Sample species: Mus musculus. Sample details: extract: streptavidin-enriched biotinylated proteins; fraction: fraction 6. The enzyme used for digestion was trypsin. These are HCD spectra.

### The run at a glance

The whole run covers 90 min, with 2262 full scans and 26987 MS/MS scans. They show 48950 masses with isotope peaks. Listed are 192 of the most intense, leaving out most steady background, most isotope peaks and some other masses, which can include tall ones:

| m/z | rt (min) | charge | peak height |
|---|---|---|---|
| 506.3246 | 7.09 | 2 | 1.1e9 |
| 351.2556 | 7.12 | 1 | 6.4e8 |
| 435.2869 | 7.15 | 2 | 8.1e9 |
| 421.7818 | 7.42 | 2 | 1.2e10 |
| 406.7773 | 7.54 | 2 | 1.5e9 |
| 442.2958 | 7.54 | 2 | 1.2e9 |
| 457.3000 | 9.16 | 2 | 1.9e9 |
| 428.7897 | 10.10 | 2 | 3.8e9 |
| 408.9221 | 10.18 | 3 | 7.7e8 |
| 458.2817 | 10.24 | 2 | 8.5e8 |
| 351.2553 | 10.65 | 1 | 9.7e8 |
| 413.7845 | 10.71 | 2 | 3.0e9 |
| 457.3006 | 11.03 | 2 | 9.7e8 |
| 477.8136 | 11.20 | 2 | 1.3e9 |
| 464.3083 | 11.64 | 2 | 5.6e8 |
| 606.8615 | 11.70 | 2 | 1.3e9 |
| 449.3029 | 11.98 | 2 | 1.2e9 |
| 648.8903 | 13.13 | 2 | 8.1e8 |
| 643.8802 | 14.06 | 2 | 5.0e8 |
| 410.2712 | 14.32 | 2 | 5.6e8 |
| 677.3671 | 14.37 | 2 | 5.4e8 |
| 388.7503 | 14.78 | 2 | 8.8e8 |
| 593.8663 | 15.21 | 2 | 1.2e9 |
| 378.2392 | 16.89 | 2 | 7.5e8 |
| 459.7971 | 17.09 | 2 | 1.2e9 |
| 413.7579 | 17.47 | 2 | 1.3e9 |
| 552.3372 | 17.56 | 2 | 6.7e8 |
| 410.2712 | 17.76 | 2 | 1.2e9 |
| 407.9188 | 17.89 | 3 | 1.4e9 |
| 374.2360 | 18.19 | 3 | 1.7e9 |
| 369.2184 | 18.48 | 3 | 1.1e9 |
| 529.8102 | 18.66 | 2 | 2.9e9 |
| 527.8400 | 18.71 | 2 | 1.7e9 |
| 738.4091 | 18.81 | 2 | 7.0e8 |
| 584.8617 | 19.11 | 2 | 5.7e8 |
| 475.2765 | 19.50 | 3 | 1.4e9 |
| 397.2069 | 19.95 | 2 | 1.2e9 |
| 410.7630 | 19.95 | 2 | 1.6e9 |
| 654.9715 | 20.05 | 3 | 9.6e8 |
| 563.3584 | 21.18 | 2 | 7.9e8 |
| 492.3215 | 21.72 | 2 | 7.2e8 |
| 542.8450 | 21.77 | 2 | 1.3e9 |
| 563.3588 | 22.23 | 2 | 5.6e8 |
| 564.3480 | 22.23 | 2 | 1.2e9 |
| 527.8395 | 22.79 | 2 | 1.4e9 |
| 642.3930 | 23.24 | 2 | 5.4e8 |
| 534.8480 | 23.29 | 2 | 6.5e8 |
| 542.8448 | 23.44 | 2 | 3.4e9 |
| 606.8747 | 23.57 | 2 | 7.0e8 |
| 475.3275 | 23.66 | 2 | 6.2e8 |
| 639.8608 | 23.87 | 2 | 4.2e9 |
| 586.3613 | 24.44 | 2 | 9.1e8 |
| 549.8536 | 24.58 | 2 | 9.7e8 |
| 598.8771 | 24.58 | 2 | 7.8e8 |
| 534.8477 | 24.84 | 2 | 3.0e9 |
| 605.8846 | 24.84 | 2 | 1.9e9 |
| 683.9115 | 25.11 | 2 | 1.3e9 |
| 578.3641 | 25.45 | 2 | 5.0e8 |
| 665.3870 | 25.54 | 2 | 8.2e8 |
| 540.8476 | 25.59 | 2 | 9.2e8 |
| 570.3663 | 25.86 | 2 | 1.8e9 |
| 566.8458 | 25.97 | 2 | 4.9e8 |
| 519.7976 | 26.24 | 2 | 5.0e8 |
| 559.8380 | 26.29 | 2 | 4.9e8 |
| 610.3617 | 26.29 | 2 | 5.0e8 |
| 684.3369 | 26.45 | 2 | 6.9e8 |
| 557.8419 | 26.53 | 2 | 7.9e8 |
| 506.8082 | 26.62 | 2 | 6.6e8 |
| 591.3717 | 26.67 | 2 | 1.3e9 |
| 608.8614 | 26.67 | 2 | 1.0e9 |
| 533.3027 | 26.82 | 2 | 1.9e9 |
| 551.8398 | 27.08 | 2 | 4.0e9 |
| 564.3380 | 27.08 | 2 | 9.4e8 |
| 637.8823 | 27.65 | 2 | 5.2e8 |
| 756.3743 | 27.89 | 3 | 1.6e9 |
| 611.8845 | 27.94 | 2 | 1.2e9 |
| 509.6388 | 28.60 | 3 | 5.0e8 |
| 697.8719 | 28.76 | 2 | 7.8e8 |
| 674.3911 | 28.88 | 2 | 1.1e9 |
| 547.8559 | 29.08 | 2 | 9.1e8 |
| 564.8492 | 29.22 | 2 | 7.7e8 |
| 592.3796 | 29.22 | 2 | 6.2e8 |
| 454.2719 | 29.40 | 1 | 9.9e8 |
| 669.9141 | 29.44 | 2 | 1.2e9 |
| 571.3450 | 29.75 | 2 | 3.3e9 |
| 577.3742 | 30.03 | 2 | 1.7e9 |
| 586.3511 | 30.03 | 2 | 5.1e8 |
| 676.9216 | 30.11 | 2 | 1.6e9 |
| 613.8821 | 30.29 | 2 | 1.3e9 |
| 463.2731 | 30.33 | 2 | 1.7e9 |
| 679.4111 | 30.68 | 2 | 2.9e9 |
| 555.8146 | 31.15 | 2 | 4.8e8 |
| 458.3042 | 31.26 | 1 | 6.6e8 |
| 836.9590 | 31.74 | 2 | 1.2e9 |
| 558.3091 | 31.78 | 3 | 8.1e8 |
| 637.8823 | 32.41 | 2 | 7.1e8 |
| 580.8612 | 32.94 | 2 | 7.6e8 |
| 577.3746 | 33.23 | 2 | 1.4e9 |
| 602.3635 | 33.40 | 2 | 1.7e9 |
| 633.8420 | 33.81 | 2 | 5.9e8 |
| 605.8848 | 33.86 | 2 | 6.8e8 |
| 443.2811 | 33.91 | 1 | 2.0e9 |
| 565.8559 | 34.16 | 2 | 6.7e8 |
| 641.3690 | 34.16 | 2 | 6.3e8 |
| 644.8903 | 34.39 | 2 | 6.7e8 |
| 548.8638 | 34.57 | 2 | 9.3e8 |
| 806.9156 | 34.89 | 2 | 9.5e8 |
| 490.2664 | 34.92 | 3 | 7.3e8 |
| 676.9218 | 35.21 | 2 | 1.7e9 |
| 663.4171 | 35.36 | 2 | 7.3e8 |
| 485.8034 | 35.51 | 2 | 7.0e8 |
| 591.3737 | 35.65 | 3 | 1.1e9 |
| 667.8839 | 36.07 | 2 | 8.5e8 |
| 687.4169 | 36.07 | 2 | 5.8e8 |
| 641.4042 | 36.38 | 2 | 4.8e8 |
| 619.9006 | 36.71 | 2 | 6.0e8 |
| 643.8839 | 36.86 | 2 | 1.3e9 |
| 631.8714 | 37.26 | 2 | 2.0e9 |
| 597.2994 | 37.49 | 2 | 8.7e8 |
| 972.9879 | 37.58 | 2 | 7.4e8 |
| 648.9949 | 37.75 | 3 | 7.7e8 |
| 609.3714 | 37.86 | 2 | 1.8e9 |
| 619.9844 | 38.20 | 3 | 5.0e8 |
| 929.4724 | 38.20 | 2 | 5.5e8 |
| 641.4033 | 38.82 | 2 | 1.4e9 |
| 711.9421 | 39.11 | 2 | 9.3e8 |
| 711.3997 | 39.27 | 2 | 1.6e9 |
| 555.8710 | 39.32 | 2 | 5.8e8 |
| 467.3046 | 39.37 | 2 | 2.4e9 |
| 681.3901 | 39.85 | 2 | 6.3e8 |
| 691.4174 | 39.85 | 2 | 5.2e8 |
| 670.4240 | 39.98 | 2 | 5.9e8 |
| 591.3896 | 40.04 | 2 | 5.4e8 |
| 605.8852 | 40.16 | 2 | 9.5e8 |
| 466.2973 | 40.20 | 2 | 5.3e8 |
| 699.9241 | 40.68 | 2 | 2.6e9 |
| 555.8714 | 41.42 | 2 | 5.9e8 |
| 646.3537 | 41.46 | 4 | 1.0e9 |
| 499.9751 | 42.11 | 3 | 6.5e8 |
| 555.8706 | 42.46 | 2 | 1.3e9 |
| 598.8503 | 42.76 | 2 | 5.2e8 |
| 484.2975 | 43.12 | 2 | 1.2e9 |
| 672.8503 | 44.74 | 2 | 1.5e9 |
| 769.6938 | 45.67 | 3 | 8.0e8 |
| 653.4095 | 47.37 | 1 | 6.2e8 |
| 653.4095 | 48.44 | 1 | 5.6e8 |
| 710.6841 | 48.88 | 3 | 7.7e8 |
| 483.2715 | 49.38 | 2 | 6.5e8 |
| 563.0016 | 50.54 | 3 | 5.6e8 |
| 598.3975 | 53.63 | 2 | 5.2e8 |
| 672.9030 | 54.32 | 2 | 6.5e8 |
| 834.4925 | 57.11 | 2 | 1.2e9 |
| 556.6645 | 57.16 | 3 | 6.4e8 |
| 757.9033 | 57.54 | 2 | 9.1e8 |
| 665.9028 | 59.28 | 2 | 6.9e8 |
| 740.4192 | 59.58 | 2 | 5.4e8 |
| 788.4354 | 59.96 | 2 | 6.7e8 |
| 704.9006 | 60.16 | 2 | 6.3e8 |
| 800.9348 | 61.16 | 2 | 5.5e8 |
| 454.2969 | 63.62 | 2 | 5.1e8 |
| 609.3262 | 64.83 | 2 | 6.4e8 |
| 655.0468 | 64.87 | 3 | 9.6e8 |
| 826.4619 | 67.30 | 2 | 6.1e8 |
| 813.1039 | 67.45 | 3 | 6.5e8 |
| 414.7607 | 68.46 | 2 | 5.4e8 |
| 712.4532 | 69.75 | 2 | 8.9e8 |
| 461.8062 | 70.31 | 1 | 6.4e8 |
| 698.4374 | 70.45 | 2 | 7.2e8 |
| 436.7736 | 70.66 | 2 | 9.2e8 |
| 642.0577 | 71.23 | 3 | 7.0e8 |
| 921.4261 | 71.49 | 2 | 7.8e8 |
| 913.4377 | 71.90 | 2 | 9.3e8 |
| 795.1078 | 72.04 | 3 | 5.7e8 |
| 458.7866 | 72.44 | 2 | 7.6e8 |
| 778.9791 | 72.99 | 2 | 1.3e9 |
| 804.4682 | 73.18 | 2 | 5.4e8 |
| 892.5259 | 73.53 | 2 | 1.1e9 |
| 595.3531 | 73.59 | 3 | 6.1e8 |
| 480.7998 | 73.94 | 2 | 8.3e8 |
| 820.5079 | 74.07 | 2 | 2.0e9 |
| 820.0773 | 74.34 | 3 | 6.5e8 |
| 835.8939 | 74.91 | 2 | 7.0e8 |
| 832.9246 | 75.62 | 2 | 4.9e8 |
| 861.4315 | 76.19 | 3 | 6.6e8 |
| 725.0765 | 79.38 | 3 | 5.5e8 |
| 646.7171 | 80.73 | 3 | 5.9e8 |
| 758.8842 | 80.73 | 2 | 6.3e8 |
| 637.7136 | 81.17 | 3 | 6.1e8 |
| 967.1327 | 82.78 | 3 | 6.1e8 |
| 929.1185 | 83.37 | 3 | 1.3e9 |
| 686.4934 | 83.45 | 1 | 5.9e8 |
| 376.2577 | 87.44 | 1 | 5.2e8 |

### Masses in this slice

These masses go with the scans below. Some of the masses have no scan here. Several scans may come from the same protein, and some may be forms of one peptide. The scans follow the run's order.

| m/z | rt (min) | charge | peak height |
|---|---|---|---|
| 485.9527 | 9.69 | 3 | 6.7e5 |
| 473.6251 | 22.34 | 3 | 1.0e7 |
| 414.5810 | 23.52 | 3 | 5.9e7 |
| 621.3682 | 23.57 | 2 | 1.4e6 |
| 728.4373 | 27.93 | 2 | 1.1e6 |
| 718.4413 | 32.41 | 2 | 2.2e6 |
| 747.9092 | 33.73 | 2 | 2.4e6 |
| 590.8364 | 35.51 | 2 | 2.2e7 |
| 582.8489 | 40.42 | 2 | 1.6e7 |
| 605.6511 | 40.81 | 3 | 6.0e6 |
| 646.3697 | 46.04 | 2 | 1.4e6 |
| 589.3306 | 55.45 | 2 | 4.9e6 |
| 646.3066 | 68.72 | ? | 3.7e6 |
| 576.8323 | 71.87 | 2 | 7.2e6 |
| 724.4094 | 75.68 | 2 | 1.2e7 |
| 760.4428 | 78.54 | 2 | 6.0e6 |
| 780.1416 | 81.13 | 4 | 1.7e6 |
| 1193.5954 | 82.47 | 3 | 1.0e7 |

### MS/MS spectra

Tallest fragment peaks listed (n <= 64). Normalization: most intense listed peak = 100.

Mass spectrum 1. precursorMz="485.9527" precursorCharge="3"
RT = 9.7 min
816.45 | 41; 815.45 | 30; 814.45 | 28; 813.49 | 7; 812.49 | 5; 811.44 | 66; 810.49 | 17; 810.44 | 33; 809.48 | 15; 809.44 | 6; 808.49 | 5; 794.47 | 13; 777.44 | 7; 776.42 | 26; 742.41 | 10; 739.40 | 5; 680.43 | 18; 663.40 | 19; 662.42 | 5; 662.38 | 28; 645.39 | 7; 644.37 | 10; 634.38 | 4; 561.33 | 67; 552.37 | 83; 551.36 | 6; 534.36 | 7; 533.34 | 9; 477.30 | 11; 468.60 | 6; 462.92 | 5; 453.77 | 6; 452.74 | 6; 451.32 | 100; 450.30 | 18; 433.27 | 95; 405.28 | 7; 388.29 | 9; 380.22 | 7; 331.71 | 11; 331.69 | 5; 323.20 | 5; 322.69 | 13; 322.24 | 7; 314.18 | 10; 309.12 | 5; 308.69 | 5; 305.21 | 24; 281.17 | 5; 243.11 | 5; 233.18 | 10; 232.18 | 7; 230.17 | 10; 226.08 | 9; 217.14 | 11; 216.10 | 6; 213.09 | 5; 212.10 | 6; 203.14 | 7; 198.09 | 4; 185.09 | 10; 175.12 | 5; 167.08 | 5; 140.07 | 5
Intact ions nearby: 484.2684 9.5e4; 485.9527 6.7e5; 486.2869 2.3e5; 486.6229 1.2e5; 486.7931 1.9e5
Fragment assignments: 451.32 y1 +K(+304.21); 552.37 y2 +T; 680.43 y3 +Q; 794.47 y4 +N; 433.27 b1 +(+304.21)-Q; 561.33 b2 +Q; 662.38 b3 +T; 776.42 b4 +N; 534.36 y2-H2O; 662.42 y3-H2O; 663.40 y3-NH3; 331.71 y3-H2O^2+; 777.44 y4-NH3; 644.37 b3-H2O; 405.28 a1; 533.34 a2; 634.38 a3; 198.09 internal TN-H2O; 216.10 internal TN; 243.11 internal NQ; 305.21 tag ion
Leading candidate: (+304.21)-QQTNQTK(+304.21)
Certainty: 0.99
Source protein: Sorting nexin-13 (Snx13, Q6PHS6)

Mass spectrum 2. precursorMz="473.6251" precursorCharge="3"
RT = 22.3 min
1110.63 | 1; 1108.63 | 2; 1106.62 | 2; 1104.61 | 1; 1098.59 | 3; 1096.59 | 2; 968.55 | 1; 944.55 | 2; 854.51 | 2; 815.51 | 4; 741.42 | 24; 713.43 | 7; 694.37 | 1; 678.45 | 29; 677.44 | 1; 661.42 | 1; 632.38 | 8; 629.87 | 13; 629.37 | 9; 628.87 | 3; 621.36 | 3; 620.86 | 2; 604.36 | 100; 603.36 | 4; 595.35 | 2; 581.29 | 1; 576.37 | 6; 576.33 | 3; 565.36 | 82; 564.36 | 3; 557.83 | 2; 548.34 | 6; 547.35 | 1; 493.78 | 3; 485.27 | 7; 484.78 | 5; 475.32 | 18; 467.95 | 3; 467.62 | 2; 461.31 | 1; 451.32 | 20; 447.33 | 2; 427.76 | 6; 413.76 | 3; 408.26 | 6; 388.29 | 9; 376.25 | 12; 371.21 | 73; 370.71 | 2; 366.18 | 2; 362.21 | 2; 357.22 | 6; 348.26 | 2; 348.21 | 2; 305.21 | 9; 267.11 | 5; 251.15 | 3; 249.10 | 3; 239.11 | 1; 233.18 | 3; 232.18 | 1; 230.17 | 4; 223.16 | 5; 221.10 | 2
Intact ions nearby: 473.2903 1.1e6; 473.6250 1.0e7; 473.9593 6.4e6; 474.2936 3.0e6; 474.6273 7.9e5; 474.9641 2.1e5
Fragment assignments: 451.32 y1 +K(+304.21); 565.36 y2 +N; 678.45 y3 +I; 815.51 y4 +H; 408.26 y4^2+; 944.55 y5 +E; 376.25 b1 +(+304.21)-A; 475.32 b2 +V; 604.36 b3 +E; 741.42 b4 +H; 371.21 b4^2+; 854.51 b5 +I; 427.76 b5^2+; 968.55 b6 +N; 484.78 b6^2+; 547.35 y2-H2O; 548.34 y2-NH3; 661.42 y3-NH3; 362.21 b4-H2O^2+; 348.26 a1; 447.33 a2; 576.37 a3; 713.43 a4; 467.62 parent-H2O^3+; 467.95 parent-NH3^3+; 223.16 internal HI-CO; 239.11 internal EH-CO; 249.10 internal EH-H2O; 251.15 internal HI; 267.11 internal EH; 366.18 internal VEH; 305.21 tag ion
Leading candidate: (+304.21)-AVEHINK(+304.21)
Certainty: 0.99
Source protein: Alpha-enolase (Eno1, P17182) (or a close relative)

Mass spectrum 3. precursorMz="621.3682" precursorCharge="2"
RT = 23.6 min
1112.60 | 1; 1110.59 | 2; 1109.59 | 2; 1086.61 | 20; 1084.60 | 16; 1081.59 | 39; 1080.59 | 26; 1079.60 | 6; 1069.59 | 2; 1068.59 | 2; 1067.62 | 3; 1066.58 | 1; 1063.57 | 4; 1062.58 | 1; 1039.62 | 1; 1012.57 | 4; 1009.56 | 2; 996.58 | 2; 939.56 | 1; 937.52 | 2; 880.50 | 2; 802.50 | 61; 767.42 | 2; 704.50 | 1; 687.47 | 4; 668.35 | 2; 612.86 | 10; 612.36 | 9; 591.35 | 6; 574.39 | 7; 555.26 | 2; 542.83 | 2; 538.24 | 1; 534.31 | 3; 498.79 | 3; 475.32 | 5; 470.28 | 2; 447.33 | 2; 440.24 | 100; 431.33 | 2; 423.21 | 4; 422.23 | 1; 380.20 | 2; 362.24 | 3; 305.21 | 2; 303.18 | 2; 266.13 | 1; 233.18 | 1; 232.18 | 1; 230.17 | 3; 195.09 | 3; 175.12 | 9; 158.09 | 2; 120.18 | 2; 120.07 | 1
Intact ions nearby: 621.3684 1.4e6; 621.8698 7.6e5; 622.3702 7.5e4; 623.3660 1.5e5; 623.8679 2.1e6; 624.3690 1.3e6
Fragment assignments: 175.12 y1 +R; 303.18 y3 +GA; 440.24 y4 +H; 555.26 y5 +D; 668.35 y6 +L; 767.42 y7 +V; 880.50 y8 +L; 362.24 b1 +(+304.21)-G; 475.32 b2 +L; 574.39 b3 +V; 687.47 b4 +L; 802.50 b5 +D; 939.56 b6 +H; 470.28 b6^2+; 996.58 b7 +G; 498.79 b7^2+; 1067.62 b8 +A; 534.31 b8^2+; 158.09 y1-NH3; 422.23 y4-H2O; 423.21 y4-NH3; 538.24 y5-NH3; 447.33 a2; 1039.62 a8; 612.36 parent-H2O^2+; 612.86 parent-NH3^2+; 195.09 internal HG; 266.13 internal HGA; 305.21 tag ion
Leading candidate: (+304.21)-GLVLDHGAR
Certainty: 0.99
Source protein: T-complex protein 1 subunit zeta (Cct6a, P80317) (or a close relative)

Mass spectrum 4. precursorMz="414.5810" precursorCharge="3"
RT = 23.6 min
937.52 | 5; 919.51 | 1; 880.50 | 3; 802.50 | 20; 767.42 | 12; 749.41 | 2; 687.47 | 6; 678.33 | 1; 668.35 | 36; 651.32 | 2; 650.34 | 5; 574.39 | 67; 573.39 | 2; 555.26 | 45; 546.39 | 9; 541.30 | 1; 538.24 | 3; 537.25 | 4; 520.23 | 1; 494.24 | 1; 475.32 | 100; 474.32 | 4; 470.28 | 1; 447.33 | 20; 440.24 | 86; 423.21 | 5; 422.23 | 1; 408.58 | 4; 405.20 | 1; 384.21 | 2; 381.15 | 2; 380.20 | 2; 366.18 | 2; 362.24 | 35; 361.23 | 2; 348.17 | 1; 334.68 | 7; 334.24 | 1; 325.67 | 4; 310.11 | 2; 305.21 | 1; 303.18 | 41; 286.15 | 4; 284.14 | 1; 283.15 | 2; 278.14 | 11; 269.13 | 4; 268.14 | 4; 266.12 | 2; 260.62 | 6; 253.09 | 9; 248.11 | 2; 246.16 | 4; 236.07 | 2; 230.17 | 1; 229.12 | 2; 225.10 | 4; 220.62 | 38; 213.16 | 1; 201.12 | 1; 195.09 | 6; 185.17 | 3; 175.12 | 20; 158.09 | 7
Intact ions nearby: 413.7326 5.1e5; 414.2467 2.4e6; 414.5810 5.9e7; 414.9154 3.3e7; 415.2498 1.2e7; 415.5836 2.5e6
Same neutral mass as scan 3, in a different charge state and at about the same time. The peaks in common include scan 3's b6^2+, y1, y3, y4, y5, y6, y7 and y8.
Fragment assignments: 175.12 y1 +R; 246.16 y2 +A; 303.18 y3 +G; 440.24 y4 +H; 220.62 y4^2+; 555.26 y5 +D; 278.14 y5^2+; 668.35 y6 +L; 334.68 y6^2+; 767.42 y7 +V; 384.21 y7^2+; 880.50 y8 +L; 362.24 b1 +(+304.21)-G; 475.32 b2 +L; 574.39 b3 +V; 687.47 b4 +L; 802.50 b5 +D; 470.28 b6^2+ +H; 158.09 y1-NH3; 286.15 y3-NH3; 422.23 y4-H2O; 423.21 y4-NH3; 537.25 y5-H2O; 538.24 y5-NH3; 269.13 y5-H2O^2+; 650.34 y6-H2O; 651.32 y6-NH3; 325.67 y6-H2O^2+; 749.41 y7-H2O; 334.24 a1; 447.33 a2; 546.39 a3; 408.58 parent-H2O^3+; 185.17 internal LV-CO; 195.09 internal HG; 201.12 internal LD-CO; 213.16 internal LV; 225.10 internal DH-CO; 229.12 internal LD; 253.09 internal DH; 266.12 internal HGA; 310.11 internal DHG; 366.18 internal LDH; 381.15 internal DHGA; 305.21 tag ion
Leading candidate: (+304.21)-GLVLDHGAR
Certainty: 0.99
Source protein: T-complex protein 1 subunit zeta (Cct6a, P80317) (or a close relative)

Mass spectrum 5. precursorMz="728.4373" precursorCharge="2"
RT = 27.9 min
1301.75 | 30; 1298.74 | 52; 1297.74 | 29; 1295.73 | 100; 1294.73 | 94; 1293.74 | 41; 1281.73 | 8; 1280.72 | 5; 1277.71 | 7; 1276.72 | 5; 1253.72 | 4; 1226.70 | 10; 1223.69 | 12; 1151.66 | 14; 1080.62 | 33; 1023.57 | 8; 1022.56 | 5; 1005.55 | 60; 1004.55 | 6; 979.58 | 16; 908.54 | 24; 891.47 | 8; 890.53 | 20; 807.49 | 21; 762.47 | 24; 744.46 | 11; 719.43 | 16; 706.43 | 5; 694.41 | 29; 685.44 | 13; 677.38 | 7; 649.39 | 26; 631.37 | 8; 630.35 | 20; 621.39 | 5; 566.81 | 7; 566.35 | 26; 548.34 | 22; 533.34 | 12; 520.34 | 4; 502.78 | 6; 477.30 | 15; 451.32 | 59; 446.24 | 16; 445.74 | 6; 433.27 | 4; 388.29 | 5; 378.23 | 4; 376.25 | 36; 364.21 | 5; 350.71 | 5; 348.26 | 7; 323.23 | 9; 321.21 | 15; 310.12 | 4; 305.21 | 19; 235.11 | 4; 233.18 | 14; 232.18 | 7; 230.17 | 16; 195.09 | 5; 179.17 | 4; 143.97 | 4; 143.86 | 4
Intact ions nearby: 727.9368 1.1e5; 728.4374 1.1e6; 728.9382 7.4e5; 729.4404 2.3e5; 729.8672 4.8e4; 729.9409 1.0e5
Fragment assignments: 451.32 y1 +K(+304.21); 566.35 y2 +D; 694.41 y3 +Q; 807.49 y4 +L; 908.54 y5 +T; 979.58 y6 +A; 1080.62 y7 +T; 376.25 b1 +(+304.21)-A; 477.30 b2 +T; 548.34 b3 +A; 649.39 b4 +T; 762.47 b5 +L; 890.53 b6 +Q; 1005.55 b7 +D; 677.38 y3-NH3; 744.46 b5-H2O; 348.26 a1; 520.34 a3; 621.39 a4; 719.43 parent-H2O^2+; 305.21 tag ion
Leading candidate: (+304.21)-ATATLQDK(+304.21)
Certainty: 0.99
Source protein: 480-kDa ankyrinG (Ank3, W6PPR4)

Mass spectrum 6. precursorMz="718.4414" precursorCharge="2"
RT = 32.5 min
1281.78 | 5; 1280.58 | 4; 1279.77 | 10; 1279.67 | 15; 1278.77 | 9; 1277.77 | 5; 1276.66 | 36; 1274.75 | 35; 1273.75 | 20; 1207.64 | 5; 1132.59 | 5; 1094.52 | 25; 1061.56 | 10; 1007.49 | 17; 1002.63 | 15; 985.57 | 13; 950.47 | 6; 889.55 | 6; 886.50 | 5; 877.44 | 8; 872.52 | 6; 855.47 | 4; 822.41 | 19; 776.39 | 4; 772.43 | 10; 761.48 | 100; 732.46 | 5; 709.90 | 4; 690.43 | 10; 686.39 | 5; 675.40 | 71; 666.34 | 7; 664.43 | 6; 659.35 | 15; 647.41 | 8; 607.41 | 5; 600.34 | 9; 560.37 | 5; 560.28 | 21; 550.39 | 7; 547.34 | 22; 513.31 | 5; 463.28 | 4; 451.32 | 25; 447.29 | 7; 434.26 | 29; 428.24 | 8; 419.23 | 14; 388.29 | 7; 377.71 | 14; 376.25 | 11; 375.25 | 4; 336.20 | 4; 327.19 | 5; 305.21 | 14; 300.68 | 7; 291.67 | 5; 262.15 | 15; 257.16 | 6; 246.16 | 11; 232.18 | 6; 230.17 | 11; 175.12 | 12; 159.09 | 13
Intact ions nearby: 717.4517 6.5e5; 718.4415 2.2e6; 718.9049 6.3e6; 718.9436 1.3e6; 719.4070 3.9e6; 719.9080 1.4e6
Fragment assignments: 451.32 y1 +K(+304.21); 550.39 y2 +V; 607.41 y3 +G; 664.43 y4 +G; 761.48 y5 +P; 889.55 y6 +Q; 1002.63 y7 +L; 434.26 b1 +(+304.21)-E; 547.34 b2 +L; 675.40 b3 +Q; 886.50 b6 +PGG; 985.57 b7 +V; 872.52 y6-NH3; 647.41 a3; 305.21 tag ion
Leading candidate: (+304.21)-ELQPGGVK(+304.21)
Certainty: 0.99
Source protein: 480-kDa ankyrinG (Ank3, W6PPR4)

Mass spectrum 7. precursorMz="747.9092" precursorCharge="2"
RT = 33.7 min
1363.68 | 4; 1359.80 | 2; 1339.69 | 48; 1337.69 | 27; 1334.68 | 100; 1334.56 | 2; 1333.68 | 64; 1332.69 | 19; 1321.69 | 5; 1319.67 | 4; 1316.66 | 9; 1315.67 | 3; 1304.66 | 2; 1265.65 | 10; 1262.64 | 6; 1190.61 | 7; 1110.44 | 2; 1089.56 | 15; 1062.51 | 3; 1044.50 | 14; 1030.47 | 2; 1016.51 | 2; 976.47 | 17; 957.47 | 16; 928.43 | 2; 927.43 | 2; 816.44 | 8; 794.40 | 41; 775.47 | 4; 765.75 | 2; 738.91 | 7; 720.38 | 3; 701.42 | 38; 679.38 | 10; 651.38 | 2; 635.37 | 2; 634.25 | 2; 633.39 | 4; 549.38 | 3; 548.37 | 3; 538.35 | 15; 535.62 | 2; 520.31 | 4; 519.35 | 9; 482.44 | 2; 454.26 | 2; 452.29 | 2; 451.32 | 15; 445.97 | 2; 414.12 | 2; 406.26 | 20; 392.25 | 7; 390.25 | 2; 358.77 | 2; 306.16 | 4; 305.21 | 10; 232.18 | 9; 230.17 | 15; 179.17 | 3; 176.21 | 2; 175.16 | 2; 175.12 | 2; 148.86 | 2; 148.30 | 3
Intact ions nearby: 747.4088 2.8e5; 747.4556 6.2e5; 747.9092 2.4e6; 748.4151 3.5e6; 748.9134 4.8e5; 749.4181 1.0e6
Fragment assignments: 451.32 y1 +K(+304.21); 538.35 y2 +S; 701.42 y3 +Y; 816.44 y4 +D; 976.47 y5 +C(+57.02); 1089.56 y6 +L; 406.26 b1 +(+304.21)-T; 519.35 b2 +L; 679.38 b3 +C(+57.02); 794.40 b4 +D; 957.47 b5 +Y; 1044.50 b6 +S; 651.38 a3; 1016.51 a6; 738.91 parent-H2O^2+; 305.21 tag ion
Leading candidate: (+304.21)-TLC(+57.02)DYSK(+304.21)
Certainty: 0.99
Source protein: Protein arginine N-methyltransferase 5 (Prmt5, Q8CIG8)

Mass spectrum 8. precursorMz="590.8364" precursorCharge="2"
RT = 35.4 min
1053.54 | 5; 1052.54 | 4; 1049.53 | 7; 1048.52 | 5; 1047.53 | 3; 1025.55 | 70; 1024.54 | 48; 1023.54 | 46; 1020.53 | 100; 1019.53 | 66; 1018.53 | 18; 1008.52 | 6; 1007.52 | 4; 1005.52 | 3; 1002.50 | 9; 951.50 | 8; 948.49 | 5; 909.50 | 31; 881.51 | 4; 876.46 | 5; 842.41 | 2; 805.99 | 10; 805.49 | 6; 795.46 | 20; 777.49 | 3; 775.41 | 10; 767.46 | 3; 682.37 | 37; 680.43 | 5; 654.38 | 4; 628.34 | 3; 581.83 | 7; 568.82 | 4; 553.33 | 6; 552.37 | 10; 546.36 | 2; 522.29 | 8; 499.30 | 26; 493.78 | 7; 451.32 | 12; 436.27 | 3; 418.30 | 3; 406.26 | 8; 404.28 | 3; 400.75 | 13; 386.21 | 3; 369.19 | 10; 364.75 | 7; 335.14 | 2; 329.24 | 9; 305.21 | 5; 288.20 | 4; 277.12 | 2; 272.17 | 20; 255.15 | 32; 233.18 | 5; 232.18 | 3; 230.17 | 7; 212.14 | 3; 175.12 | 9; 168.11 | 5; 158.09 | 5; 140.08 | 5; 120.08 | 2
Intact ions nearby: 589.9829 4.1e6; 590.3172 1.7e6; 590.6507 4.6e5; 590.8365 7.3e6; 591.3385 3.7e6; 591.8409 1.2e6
Fragment assignments: 175.12 y1 +R; 272.17 y2 +P; 386.21 y3 +N; 499.30 y4 +I; 628.34 y5 +E; 775.41 y6 +F; 406.26 b1 +(+304.21)-T; 553.33 b2 +F; 682.37 b3 +E; 795.46 b4 +I; 909.50 b5 +N; 158.09 y1-NH3; 255.15 y2-NH3; 369.19 y3-NH3; 654.38 a3; 767.46 a4; 881.51 a5; 581.83 parent-H2O^2+; 120.08 immonium F; 305.21 tag ion
Leading candidate: (+304.21)-TFEINPR
Certainty: 0.99
Source protein: Endoplasmin (Hsp90b1, P08113)

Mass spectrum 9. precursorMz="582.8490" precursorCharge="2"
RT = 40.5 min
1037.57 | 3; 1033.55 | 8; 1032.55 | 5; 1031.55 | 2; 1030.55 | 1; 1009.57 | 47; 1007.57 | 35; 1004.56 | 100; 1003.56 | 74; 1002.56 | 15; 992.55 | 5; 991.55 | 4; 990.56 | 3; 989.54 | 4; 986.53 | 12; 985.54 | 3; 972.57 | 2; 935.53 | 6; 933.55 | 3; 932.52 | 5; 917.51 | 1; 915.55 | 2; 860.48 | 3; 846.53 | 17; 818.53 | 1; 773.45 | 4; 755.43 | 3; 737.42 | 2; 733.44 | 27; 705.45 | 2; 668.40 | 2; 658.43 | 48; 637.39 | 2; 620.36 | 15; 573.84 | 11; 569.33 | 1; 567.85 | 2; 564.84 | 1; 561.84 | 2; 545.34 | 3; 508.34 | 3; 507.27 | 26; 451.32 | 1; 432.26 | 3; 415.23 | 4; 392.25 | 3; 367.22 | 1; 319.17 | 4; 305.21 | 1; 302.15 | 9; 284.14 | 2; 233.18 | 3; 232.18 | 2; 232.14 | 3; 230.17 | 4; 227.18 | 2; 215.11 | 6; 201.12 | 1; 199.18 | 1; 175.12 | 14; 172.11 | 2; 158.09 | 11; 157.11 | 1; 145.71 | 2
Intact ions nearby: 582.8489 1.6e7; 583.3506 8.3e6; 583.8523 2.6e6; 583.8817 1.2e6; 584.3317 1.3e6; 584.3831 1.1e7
Fragment assignments: 175.12 y1 +R; 232.14 y2 +G; 319.17 y3 +S; 432.26 y4 +L; 545.34 y5 +L; 658.43 y6 +L; 773.45 y7 +D; 392.25 b1 +(+304.21)-S; 507.27 b2 +D; 620.36 b3 +L; 733.44 b4 +L; 846.53 b5 +L; 933.55 b6 +S; 157.11 y1-H2O; 158.09 y1-NH3; 215.11 y2-NH3; 302.15 y3-NH3; 415.23 y4-NH3; 915.55 b6-H2O; 972.57 b7-H2O; 705.45 a4; 818.53 a5; 573.84 parent-H2O^2+; 305.21 tag ion
Leading candidate: (+304.21)-SDLLLSGR
Certainty: 0.99
Source protein: Protein arginine N-methyltransferase 5 (Prmt5, Q8CIG8)

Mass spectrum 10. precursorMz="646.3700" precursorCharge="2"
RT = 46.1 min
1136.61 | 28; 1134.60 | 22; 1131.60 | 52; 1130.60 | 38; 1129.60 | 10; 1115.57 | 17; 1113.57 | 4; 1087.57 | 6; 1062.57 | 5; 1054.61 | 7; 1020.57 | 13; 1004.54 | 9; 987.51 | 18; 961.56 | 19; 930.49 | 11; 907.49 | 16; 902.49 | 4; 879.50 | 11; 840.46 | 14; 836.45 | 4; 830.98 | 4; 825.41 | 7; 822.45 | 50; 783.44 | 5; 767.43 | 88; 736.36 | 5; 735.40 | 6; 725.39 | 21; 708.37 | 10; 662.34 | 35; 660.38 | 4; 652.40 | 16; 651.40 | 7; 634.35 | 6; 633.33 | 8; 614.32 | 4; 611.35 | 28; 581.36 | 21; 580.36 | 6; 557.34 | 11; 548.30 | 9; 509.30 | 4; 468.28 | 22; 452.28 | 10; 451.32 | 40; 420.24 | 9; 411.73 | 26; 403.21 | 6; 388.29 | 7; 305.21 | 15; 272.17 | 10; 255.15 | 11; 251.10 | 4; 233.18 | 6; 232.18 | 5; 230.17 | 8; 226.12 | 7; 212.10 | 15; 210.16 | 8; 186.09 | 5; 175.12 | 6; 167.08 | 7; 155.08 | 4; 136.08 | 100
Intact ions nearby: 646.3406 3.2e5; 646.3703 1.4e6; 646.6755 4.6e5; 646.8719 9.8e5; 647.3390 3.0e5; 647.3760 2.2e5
Fragment assignments: 175.12 y1 +R; 272.17 y2 +P; 557.34 y5 +TAI; 783.44 y7 +PE; 840.46 y8 +G; 452.28 b1 +(+304.21)-F; 509.30 b2 +G; 735.40 b4 +PE; 836.45 b5 +T; 907.49 b6 +A; 1020.57 b7 +I; 255.15 y2-NH3; 822.45 y8-H2O; 411.73 y8-H2O^2+; 305.21 tag ion
Leading candidate: (+304.21)-FGPETAIPR
Certainty: 0.99
Source protein: Coenzyme Q-binding protein COQ10 homolog B, mitochondrial (Coq10a, E9Q3H6)

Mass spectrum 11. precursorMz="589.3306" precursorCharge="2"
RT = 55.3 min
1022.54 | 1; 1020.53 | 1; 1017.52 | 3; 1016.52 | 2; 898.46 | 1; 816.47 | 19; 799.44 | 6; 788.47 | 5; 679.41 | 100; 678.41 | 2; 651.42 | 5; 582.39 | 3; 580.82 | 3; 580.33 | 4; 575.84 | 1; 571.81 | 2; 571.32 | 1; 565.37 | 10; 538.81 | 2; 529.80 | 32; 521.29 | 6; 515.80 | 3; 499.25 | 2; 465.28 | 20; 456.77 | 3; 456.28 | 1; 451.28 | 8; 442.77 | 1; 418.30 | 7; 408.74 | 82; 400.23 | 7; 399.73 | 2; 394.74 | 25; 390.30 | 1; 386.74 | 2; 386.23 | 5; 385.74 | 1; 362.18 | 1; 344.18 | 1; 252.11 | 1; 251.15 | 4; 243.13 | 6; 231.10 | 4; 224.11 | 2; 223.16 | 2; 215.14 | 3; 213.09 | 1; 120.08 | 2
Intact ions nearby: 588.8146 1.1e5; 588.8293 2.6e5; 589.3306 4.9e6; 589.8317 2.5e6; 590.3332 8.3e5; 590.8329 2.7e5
Fragment assignments: 499.25 y4; 418.30 b1 +(+304.21)-L; 565.37 b2 +F; 679.41 b3 +N; 816.47 b4 +H; 408.74 b4^2+; 465.28 b5^2+ +L; 529.80 b6^2+ +E; 231.10 y2-H2O; 344.18 y3-H2O; 799.44 b4-NH3; 399.73 b4-H2O^2+; 400.23 b4-NH3^2+; 456.28 b5-H2O^2+; 456.77 b5-NH3^2+; 521.29 b6-NH3^2+; 390.30 a1; 651.42 a3; 788.47 a4; 580.33 parent-H2O^2+; 580.82 parent-NH3^2+; 215.14 internal LE-CO; 223.16 internal HL-CO; 224.11 internal NH-CO; 243.13 internal LE; 251.15 internal HL; 252.11 internal NH; 120.08 immonium F
Leading candidate: (+304.21)-LFNHLET
Certainty: 0.99
Source protein: Coenzyme Q-binding protein COQ10 homolog B, mitochondrial (Coq10a, E9Q3H6)

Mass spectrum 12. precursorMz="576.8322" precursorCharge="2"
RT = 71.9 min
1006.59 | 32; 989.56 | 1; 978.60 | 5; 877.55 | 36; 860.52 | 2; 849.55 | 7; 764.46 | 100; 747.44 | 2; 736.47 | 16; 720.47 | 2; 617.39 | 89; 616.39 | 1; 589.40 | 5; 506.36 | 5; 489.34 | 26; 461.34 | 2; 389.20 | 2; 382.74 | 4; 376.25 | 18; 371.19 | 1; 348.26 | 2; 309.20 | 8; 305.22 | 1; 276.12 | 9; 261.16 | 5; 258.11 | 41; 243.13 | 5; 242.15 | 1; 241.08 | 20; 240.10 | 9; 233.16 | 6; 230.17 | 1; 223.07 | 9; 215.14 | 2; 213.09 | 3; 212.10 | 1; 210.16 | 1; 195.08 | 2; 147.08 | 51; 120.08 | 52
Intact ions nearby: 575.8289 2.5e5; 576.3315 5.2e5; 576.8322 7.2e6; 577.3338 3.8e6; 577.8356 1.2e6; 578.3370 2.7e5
Fragment assignments: 147.08 y1 +Q; 276.12 y2 +E; 389.20 y3 +L; 376.25 b1 +(+304.21)-A; 489.34 b2 +L; 617.39 b3 +Q; 764.46 b4 +F; 877.55 b5 +L; 1006.59 b6 +E; 258.11 y2-H2O; 371.19 y3-H2O; 747.44 b4-NH3; 860.52 b5-NH3; 989.56 b6-NH3; 348.26 a1; 461.34 a2; 589.40 a3; 736.47 a4; 849.55 a5; 978.60 a6; 215.14 internal LE-CO; 233.16 internal FL-CO; 242.15 internal LQ; 243.13 internal LE; 261.16 internal FL; 120.08 immonium F; 305.22 tag ion
Leading candidate: (+304.21)-ALQFLEQ
Certainty: 0.99
Source protein: T-complex protein 1 subunit zeta (Cct6a, P80317)

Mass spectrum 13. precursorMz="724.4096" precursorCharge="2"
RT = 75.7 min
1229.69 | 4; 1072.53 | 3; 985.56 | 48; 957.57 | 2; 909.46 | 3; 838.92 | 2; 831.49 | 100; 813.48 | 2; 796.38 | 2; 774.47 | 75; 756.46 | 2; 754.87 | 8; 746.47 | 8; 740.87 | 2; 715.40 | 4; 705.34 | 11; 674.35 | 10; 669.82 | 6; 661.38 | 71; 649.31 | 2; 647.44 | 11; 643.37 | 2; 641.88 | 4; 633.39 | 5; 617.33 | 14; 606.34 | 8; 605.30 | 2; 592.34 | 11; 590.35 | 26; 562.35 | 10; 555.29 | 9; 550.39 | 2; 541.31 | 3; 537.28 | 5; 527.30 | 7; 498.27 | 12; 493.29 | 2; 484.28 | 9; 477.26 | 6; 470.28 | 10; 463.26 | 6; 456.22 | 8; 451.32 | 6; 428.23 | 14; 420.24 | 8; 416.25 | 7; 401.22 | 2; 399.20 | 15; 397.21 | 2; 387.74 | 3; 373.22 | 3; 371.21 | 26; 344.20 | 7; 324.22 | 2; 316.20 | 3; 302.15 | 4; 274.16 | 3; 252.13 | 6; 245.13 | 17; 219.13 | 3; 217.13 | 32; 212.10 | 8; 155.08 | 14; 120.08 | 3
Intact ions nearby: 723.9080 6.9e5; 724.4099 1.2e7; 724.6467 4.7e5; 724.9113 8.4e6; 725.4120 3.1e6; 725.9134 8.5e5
Fragment assignments: 219.13 y2 +VT; 463.26 y4 +PF; 617.33 y6 +PG; 674.35 y7 +G; 420.24 b1 +(+304.21)-D; 477.26 b2 +G; 590.35 b3 +L; 661.38 b4 +A; 774.47 b5 +L; 831.49 b6 +G; 985.56 b8 +PG; 1229.69 b10 +PF; 643.37 b4-H2O; 756.46 b5-H2O; 813.48 b6-H2O; 562.35 a3; 633.39 a4; 746.47 a5; 957.57 a8; 715.40 parent-H2O^2+; 155.08 internal GP; 212.10 internal GPG; 217.13 internal PF-CO; 245.13 internal PF; 252.13 internal PGP; 302.15 internal GPF; 344.20 internal PFV; 399.20 internal PGPF; 401.22 internal GPFV; 498.27 internal PGPFV; 120.08 immonium F
Leading candidate: (+304.21)-DGLALGPGPFVT
Certainty: 0.99
Source protein: Haloacid dehalogenase-like hydrolase domain-containing protein 2 (Hdhd2, Q3UGR5)

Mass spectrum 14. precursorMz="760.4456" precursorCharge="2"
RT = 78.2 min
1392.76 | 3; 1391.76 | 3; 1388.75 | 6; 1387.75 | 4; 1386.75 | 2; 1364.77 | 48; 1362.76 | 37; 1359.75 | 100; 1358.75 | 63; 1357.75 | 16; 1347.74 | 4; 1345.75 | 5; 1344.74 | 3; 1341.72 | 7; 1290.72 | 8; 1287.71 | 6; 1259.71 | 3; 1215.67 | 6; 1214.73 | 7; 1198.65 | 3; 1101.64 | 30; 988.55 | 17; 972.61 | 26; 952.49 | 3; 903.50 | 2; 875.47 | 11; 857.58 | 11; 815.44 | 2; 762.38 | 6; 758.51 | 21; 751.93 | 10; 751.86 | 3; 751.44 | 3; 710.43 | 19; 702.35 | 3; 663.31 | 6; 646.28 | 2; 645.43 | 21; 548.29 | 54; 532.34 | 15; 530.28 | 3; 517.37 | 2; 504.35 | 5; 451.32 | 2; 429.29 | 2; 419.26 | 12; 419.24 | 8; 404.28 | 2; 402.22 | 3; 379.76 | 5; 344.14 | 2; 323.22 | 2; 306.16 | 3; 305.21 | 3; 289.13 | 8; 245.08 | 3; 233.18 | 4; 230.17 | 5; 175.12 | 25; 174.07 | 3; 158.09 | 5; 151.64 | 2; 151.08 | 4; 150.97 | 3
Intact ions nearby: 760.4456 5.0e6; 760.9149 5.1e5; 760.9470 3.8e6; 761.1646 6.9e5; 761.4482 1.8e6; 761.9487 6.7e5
Fragment assignments: 175.12 y1 +R; 306.16 y2 +M; 419.24 y3 +I; 548.29 y4 +E; 663.31 y5 +D; 762.38 y6 +V; 875.47 y7 +L; 988.55 y8 +L; 419.26 b1 +(+304.21)-N; 532.34 b2 +I; 645.43 b3 +L; 758.51 b4 +L; 857.58 b5 +V; 972.61 b6 +D; 1101.64 b7 +E; 1214.73 b8 +I; 158.09 y1-NH3; 289.13 y2-NH3; 402.22 y3-NH3; 530.28 y4-H2O; 646.28 y5-NH3; 504.35 a2; 751.44 parent-H2O^2+; 751.93 parent-NH3^2+; 245.08 internal DE; 344.14 internal VDE; 305.21 tag ion
Leading candidate: (+304.21)-NILLVDEIMR
Certainty: 0.99
Source protein: T-complex protein 1 subunit zeta (Cct6a, P80317) (or a close relative)

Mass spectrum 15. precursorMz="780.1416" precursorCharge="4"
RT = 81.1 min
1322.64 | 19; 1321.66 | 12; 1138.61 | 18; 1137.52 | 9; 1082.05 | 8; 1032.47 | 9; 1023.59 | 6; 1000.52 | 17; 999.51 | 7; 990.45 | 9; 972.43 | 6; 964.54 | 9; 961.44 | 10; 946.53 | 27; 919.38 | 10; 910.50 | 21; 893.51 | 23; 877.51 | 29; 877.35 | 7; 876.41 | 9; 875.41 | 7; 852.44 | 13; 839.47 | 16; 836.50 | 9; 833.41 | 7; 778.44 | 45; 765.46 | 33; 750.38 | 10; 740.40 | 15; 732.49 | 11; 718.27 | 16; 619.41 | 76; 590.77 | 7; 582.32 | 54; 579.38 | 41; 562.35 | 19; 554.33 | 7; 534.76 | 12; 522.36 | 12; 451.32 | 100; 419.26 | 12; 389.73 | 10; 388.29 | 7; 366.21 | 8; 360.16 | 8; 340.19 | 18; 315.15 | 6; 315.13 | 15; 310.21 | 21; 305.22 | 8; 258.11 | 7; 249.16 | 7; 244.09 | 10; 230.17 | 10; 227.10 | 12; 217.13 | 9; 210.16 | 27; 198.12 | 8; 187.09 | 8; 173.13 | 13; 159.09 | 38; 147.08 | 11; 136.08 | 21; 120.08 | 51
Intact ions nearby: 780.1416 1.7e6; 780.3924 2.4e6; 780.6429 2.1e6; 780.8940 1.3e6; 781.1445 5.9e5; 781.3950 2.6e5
Fragment assignments: 451.32 y1 +K(+304.21); 579.38 y2 +Q; 765.46 y3 +W; 836.50 y4 +A; 893.51 y5 +G; 419.26 b1 +(+304.21)-N; 582.32 b2 +Y; 778.44 b4 +PV; 877.51 b5 +V; 964.54 b6 +S; 562.35 y2-NH3; 946.53 b6-H2O; 554.33 a2; 244.09 internal DQ; 315.15 internal WQ; 360.16 internal DPF; 718.27 internal PFDQDD; 120.08 immonium F; 136.08 immonium Y; 159.09 immonium W; 305.22 tag ion
Leading candidate: (+304.21)-NYPVVSIEDPFDQDDWGAWQK(+304.21)
Certainty: 0.99
Source protein: Alpha-enolase (Eno1, P17182)

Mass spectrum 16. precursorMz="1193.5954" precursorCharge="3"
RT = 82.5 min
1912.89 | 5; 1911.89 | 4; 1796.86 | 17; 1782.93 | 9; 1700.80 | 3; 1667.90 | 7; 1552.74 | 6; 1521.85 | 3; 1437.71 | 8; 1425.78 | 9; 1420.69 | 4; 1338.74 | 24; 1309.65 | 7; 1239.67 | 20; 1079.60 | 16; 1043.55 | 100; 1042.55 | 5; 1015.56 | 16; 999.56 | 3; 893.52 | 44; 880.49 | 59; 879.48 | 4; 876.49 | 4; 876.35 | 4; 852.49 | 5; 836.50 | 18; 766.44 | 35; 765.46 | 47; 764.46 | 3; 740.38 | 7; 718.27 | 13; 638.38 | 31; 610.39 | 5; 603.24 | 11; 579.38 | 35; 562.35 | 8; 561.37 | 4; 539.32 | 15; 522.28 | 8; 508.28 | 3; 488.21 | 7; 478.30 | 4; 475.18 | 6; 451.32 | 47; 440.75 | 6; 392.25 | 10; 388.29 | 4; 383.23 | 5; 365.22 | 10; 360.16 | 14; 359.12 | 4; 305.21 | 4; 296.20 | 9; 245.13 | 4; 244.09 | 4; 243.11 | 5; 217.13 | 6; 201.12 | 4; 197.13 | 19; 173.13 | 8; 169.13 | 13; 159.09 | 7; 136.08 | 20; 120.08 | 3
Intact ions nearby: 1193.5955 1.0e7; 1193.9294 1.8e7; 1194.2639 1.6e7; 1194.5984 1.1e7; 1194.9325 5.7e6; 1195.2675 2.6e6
Against scan 15, this peptide measures about 461.23 Da heavier. The peaks in common include scan 15's y1, y2, y3, y4 and y5. Shifted by that mass: that scan's b1 to 880.49 (b5 here), b2 to 1043.55 (b6 here), b4 to 1239.67 (b8 here), b5 to 1338.74 (b9 here), b6 to 1425.78 (b10 here).
Fragment assignments: 451.32 y1 +K(+304.21); 579.38 y2 +Q; 765.46 y3 +W; 383.23 y3^2+; 836.50 y4 +A; 893.52 y5 +G; 1079.60 y6 +W; 1309.65 y8 +DD; 1437.71 y9 +Q; 1552.74 y10 +D; 1796.86 y12 +PF; 1911.89 y13 +D; 392.25 b1 +(+304.21)-S; 539.32 b2 +F; 638.38 b3 +V; 766.44 b4 +Q; 880.49 b5 +N; 1043.55 b6 +Y; 1239.67 b8 +PV; 1338.74 b9 +V; 1425.78 b10 +S; 1667.90 b12 +IE; 1782.93 b13 +D; 561.37 y2-H2O; 562.35 y2-NH3; 876.49 y5-NH3; 1420.69 y9-NH3; 610.39 a3; 852.49 a5; 1015.56 a6; 169.13 internal PV-CO; 173.13 internal SI-CO; 197.13 internal PV; 201.12 internal SI; 217.13 internal PF-CO; 243.11 internal QN; 244.09 internal DQ; 245.13 internal PF; 296.20 internal PVV; 359.12 internal DQD; 360.16 internal DPF; 475.18 internal DPFD; 488.21 internal PFDQ; 603.24 internal PFDQD; 718.27 internal PFDQDD; 120.08 immonium F; 136.08 immonium Y; 159.09 immonium W; 305.21 tag ion; 1912.89 y13 13C
Leading candidate: (+304.21)-SFVQNYPVVSIEDPFDQDDWGAWQK(+304.21)
Certainty: 0.99
Source protein: Alpha-enolase (Eno1, P17182)

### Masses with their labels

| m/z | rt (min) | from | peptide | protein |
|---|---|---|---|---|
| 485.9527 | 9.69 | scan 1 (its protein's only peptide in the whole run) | (+304.21)-QQTNQTK(+304.21) | Snx13 (rests on one peptide) |
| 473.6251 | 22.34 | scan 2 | (+304.21)-AVEHINK(+304.21) | Eno1 (or a close relative) |
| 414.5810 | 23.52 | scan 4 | (+304.21)-GLVLDHGAR | Cct6a (or a close relative) |
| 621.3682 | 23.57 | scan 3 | (+304.21)-GLVLDHGAR | Cct6a (or a close relative) |
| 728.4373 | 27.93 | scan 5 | (+304.21)-ATATLQDK(+304.21) | Ank3 |
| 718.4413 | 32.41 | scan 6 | (+304.21)-ELQPGGVK(+304.21) | Ank3 |
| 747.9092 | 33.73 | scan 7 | (+304.21)-TLC(+57.02)DYSK(+304.21) | Prmt5 |
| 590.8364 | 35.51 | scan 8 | (+304.21)-TFEINPR | Hsp90b1 |
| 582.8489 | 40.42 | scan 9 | (+304.21)-SDLLLSGR | Prmt5 |
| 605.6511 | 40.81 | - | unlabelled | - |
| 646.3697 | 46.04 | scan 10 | (+304.21)-FGPETAIPR | Coq10a |
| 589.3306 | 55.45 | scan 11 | (+304.21)-LFNHLET | Coq10a |
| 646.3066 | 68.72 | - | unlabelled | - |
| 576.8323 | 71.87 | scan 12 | (+304.21)-ALQFLEQ | Cct6a |
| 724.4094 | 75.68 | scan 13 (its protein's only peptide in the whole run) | (+304.21)-DGLALGPGPFVT | Hdhd2 (rests on one peptide) |
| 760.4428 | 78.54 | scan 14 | (+304.21)-NILLVDEIMR | Cct6a (or a close relative) |
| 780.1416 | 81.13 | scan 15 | (+304.21)-NYPVVSIEDPFDQDDWGAWQK(+304.21) | Eno1 |
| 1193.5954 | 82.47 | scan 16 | (+304.21)-SFVQNYPVVSIEDPFDQDDWGAWQK(+304.21) | Eno1 |

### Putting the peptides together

- Scans 2, 15 and 16: 3 peptides of Alpha-enolase (Eno1, P17182). These scans cover residues 65-71 and 282-306 of its 434 residues. 1 of the peptides could also come from a close relative.
- Scans 3, 4, 12 and 14: 3 peptides of T-complex protein 1 subunit zeta (Cct6a, P80317). These scans cover residues 130-136, 209-217 and 514-523 of its 531 residues. 2 of the peptides could also come from a close relative.
- Scans 5 and 6: 2 peptides of 480-kDa ankyrinG (Ank3, W6PPR4). These scans cover residues 1736-1743 and 3088-3095 of its 4332 residues.
- Scans 7 and 9: 2 peptides of Protein arginine N-methyltransferase 5 (Prmt5, Q8CIG8). These scans cover residues 69-76 and 194-200 of its 637 residues.
- Scans 10 and 11: 2 peptides of Coenzyme Q-binding protein COQ10 homolog B, mitochondrial (Coq10a, E9Q3H6). These scans cover residues 178-184 and 241-249 of its 259 residues.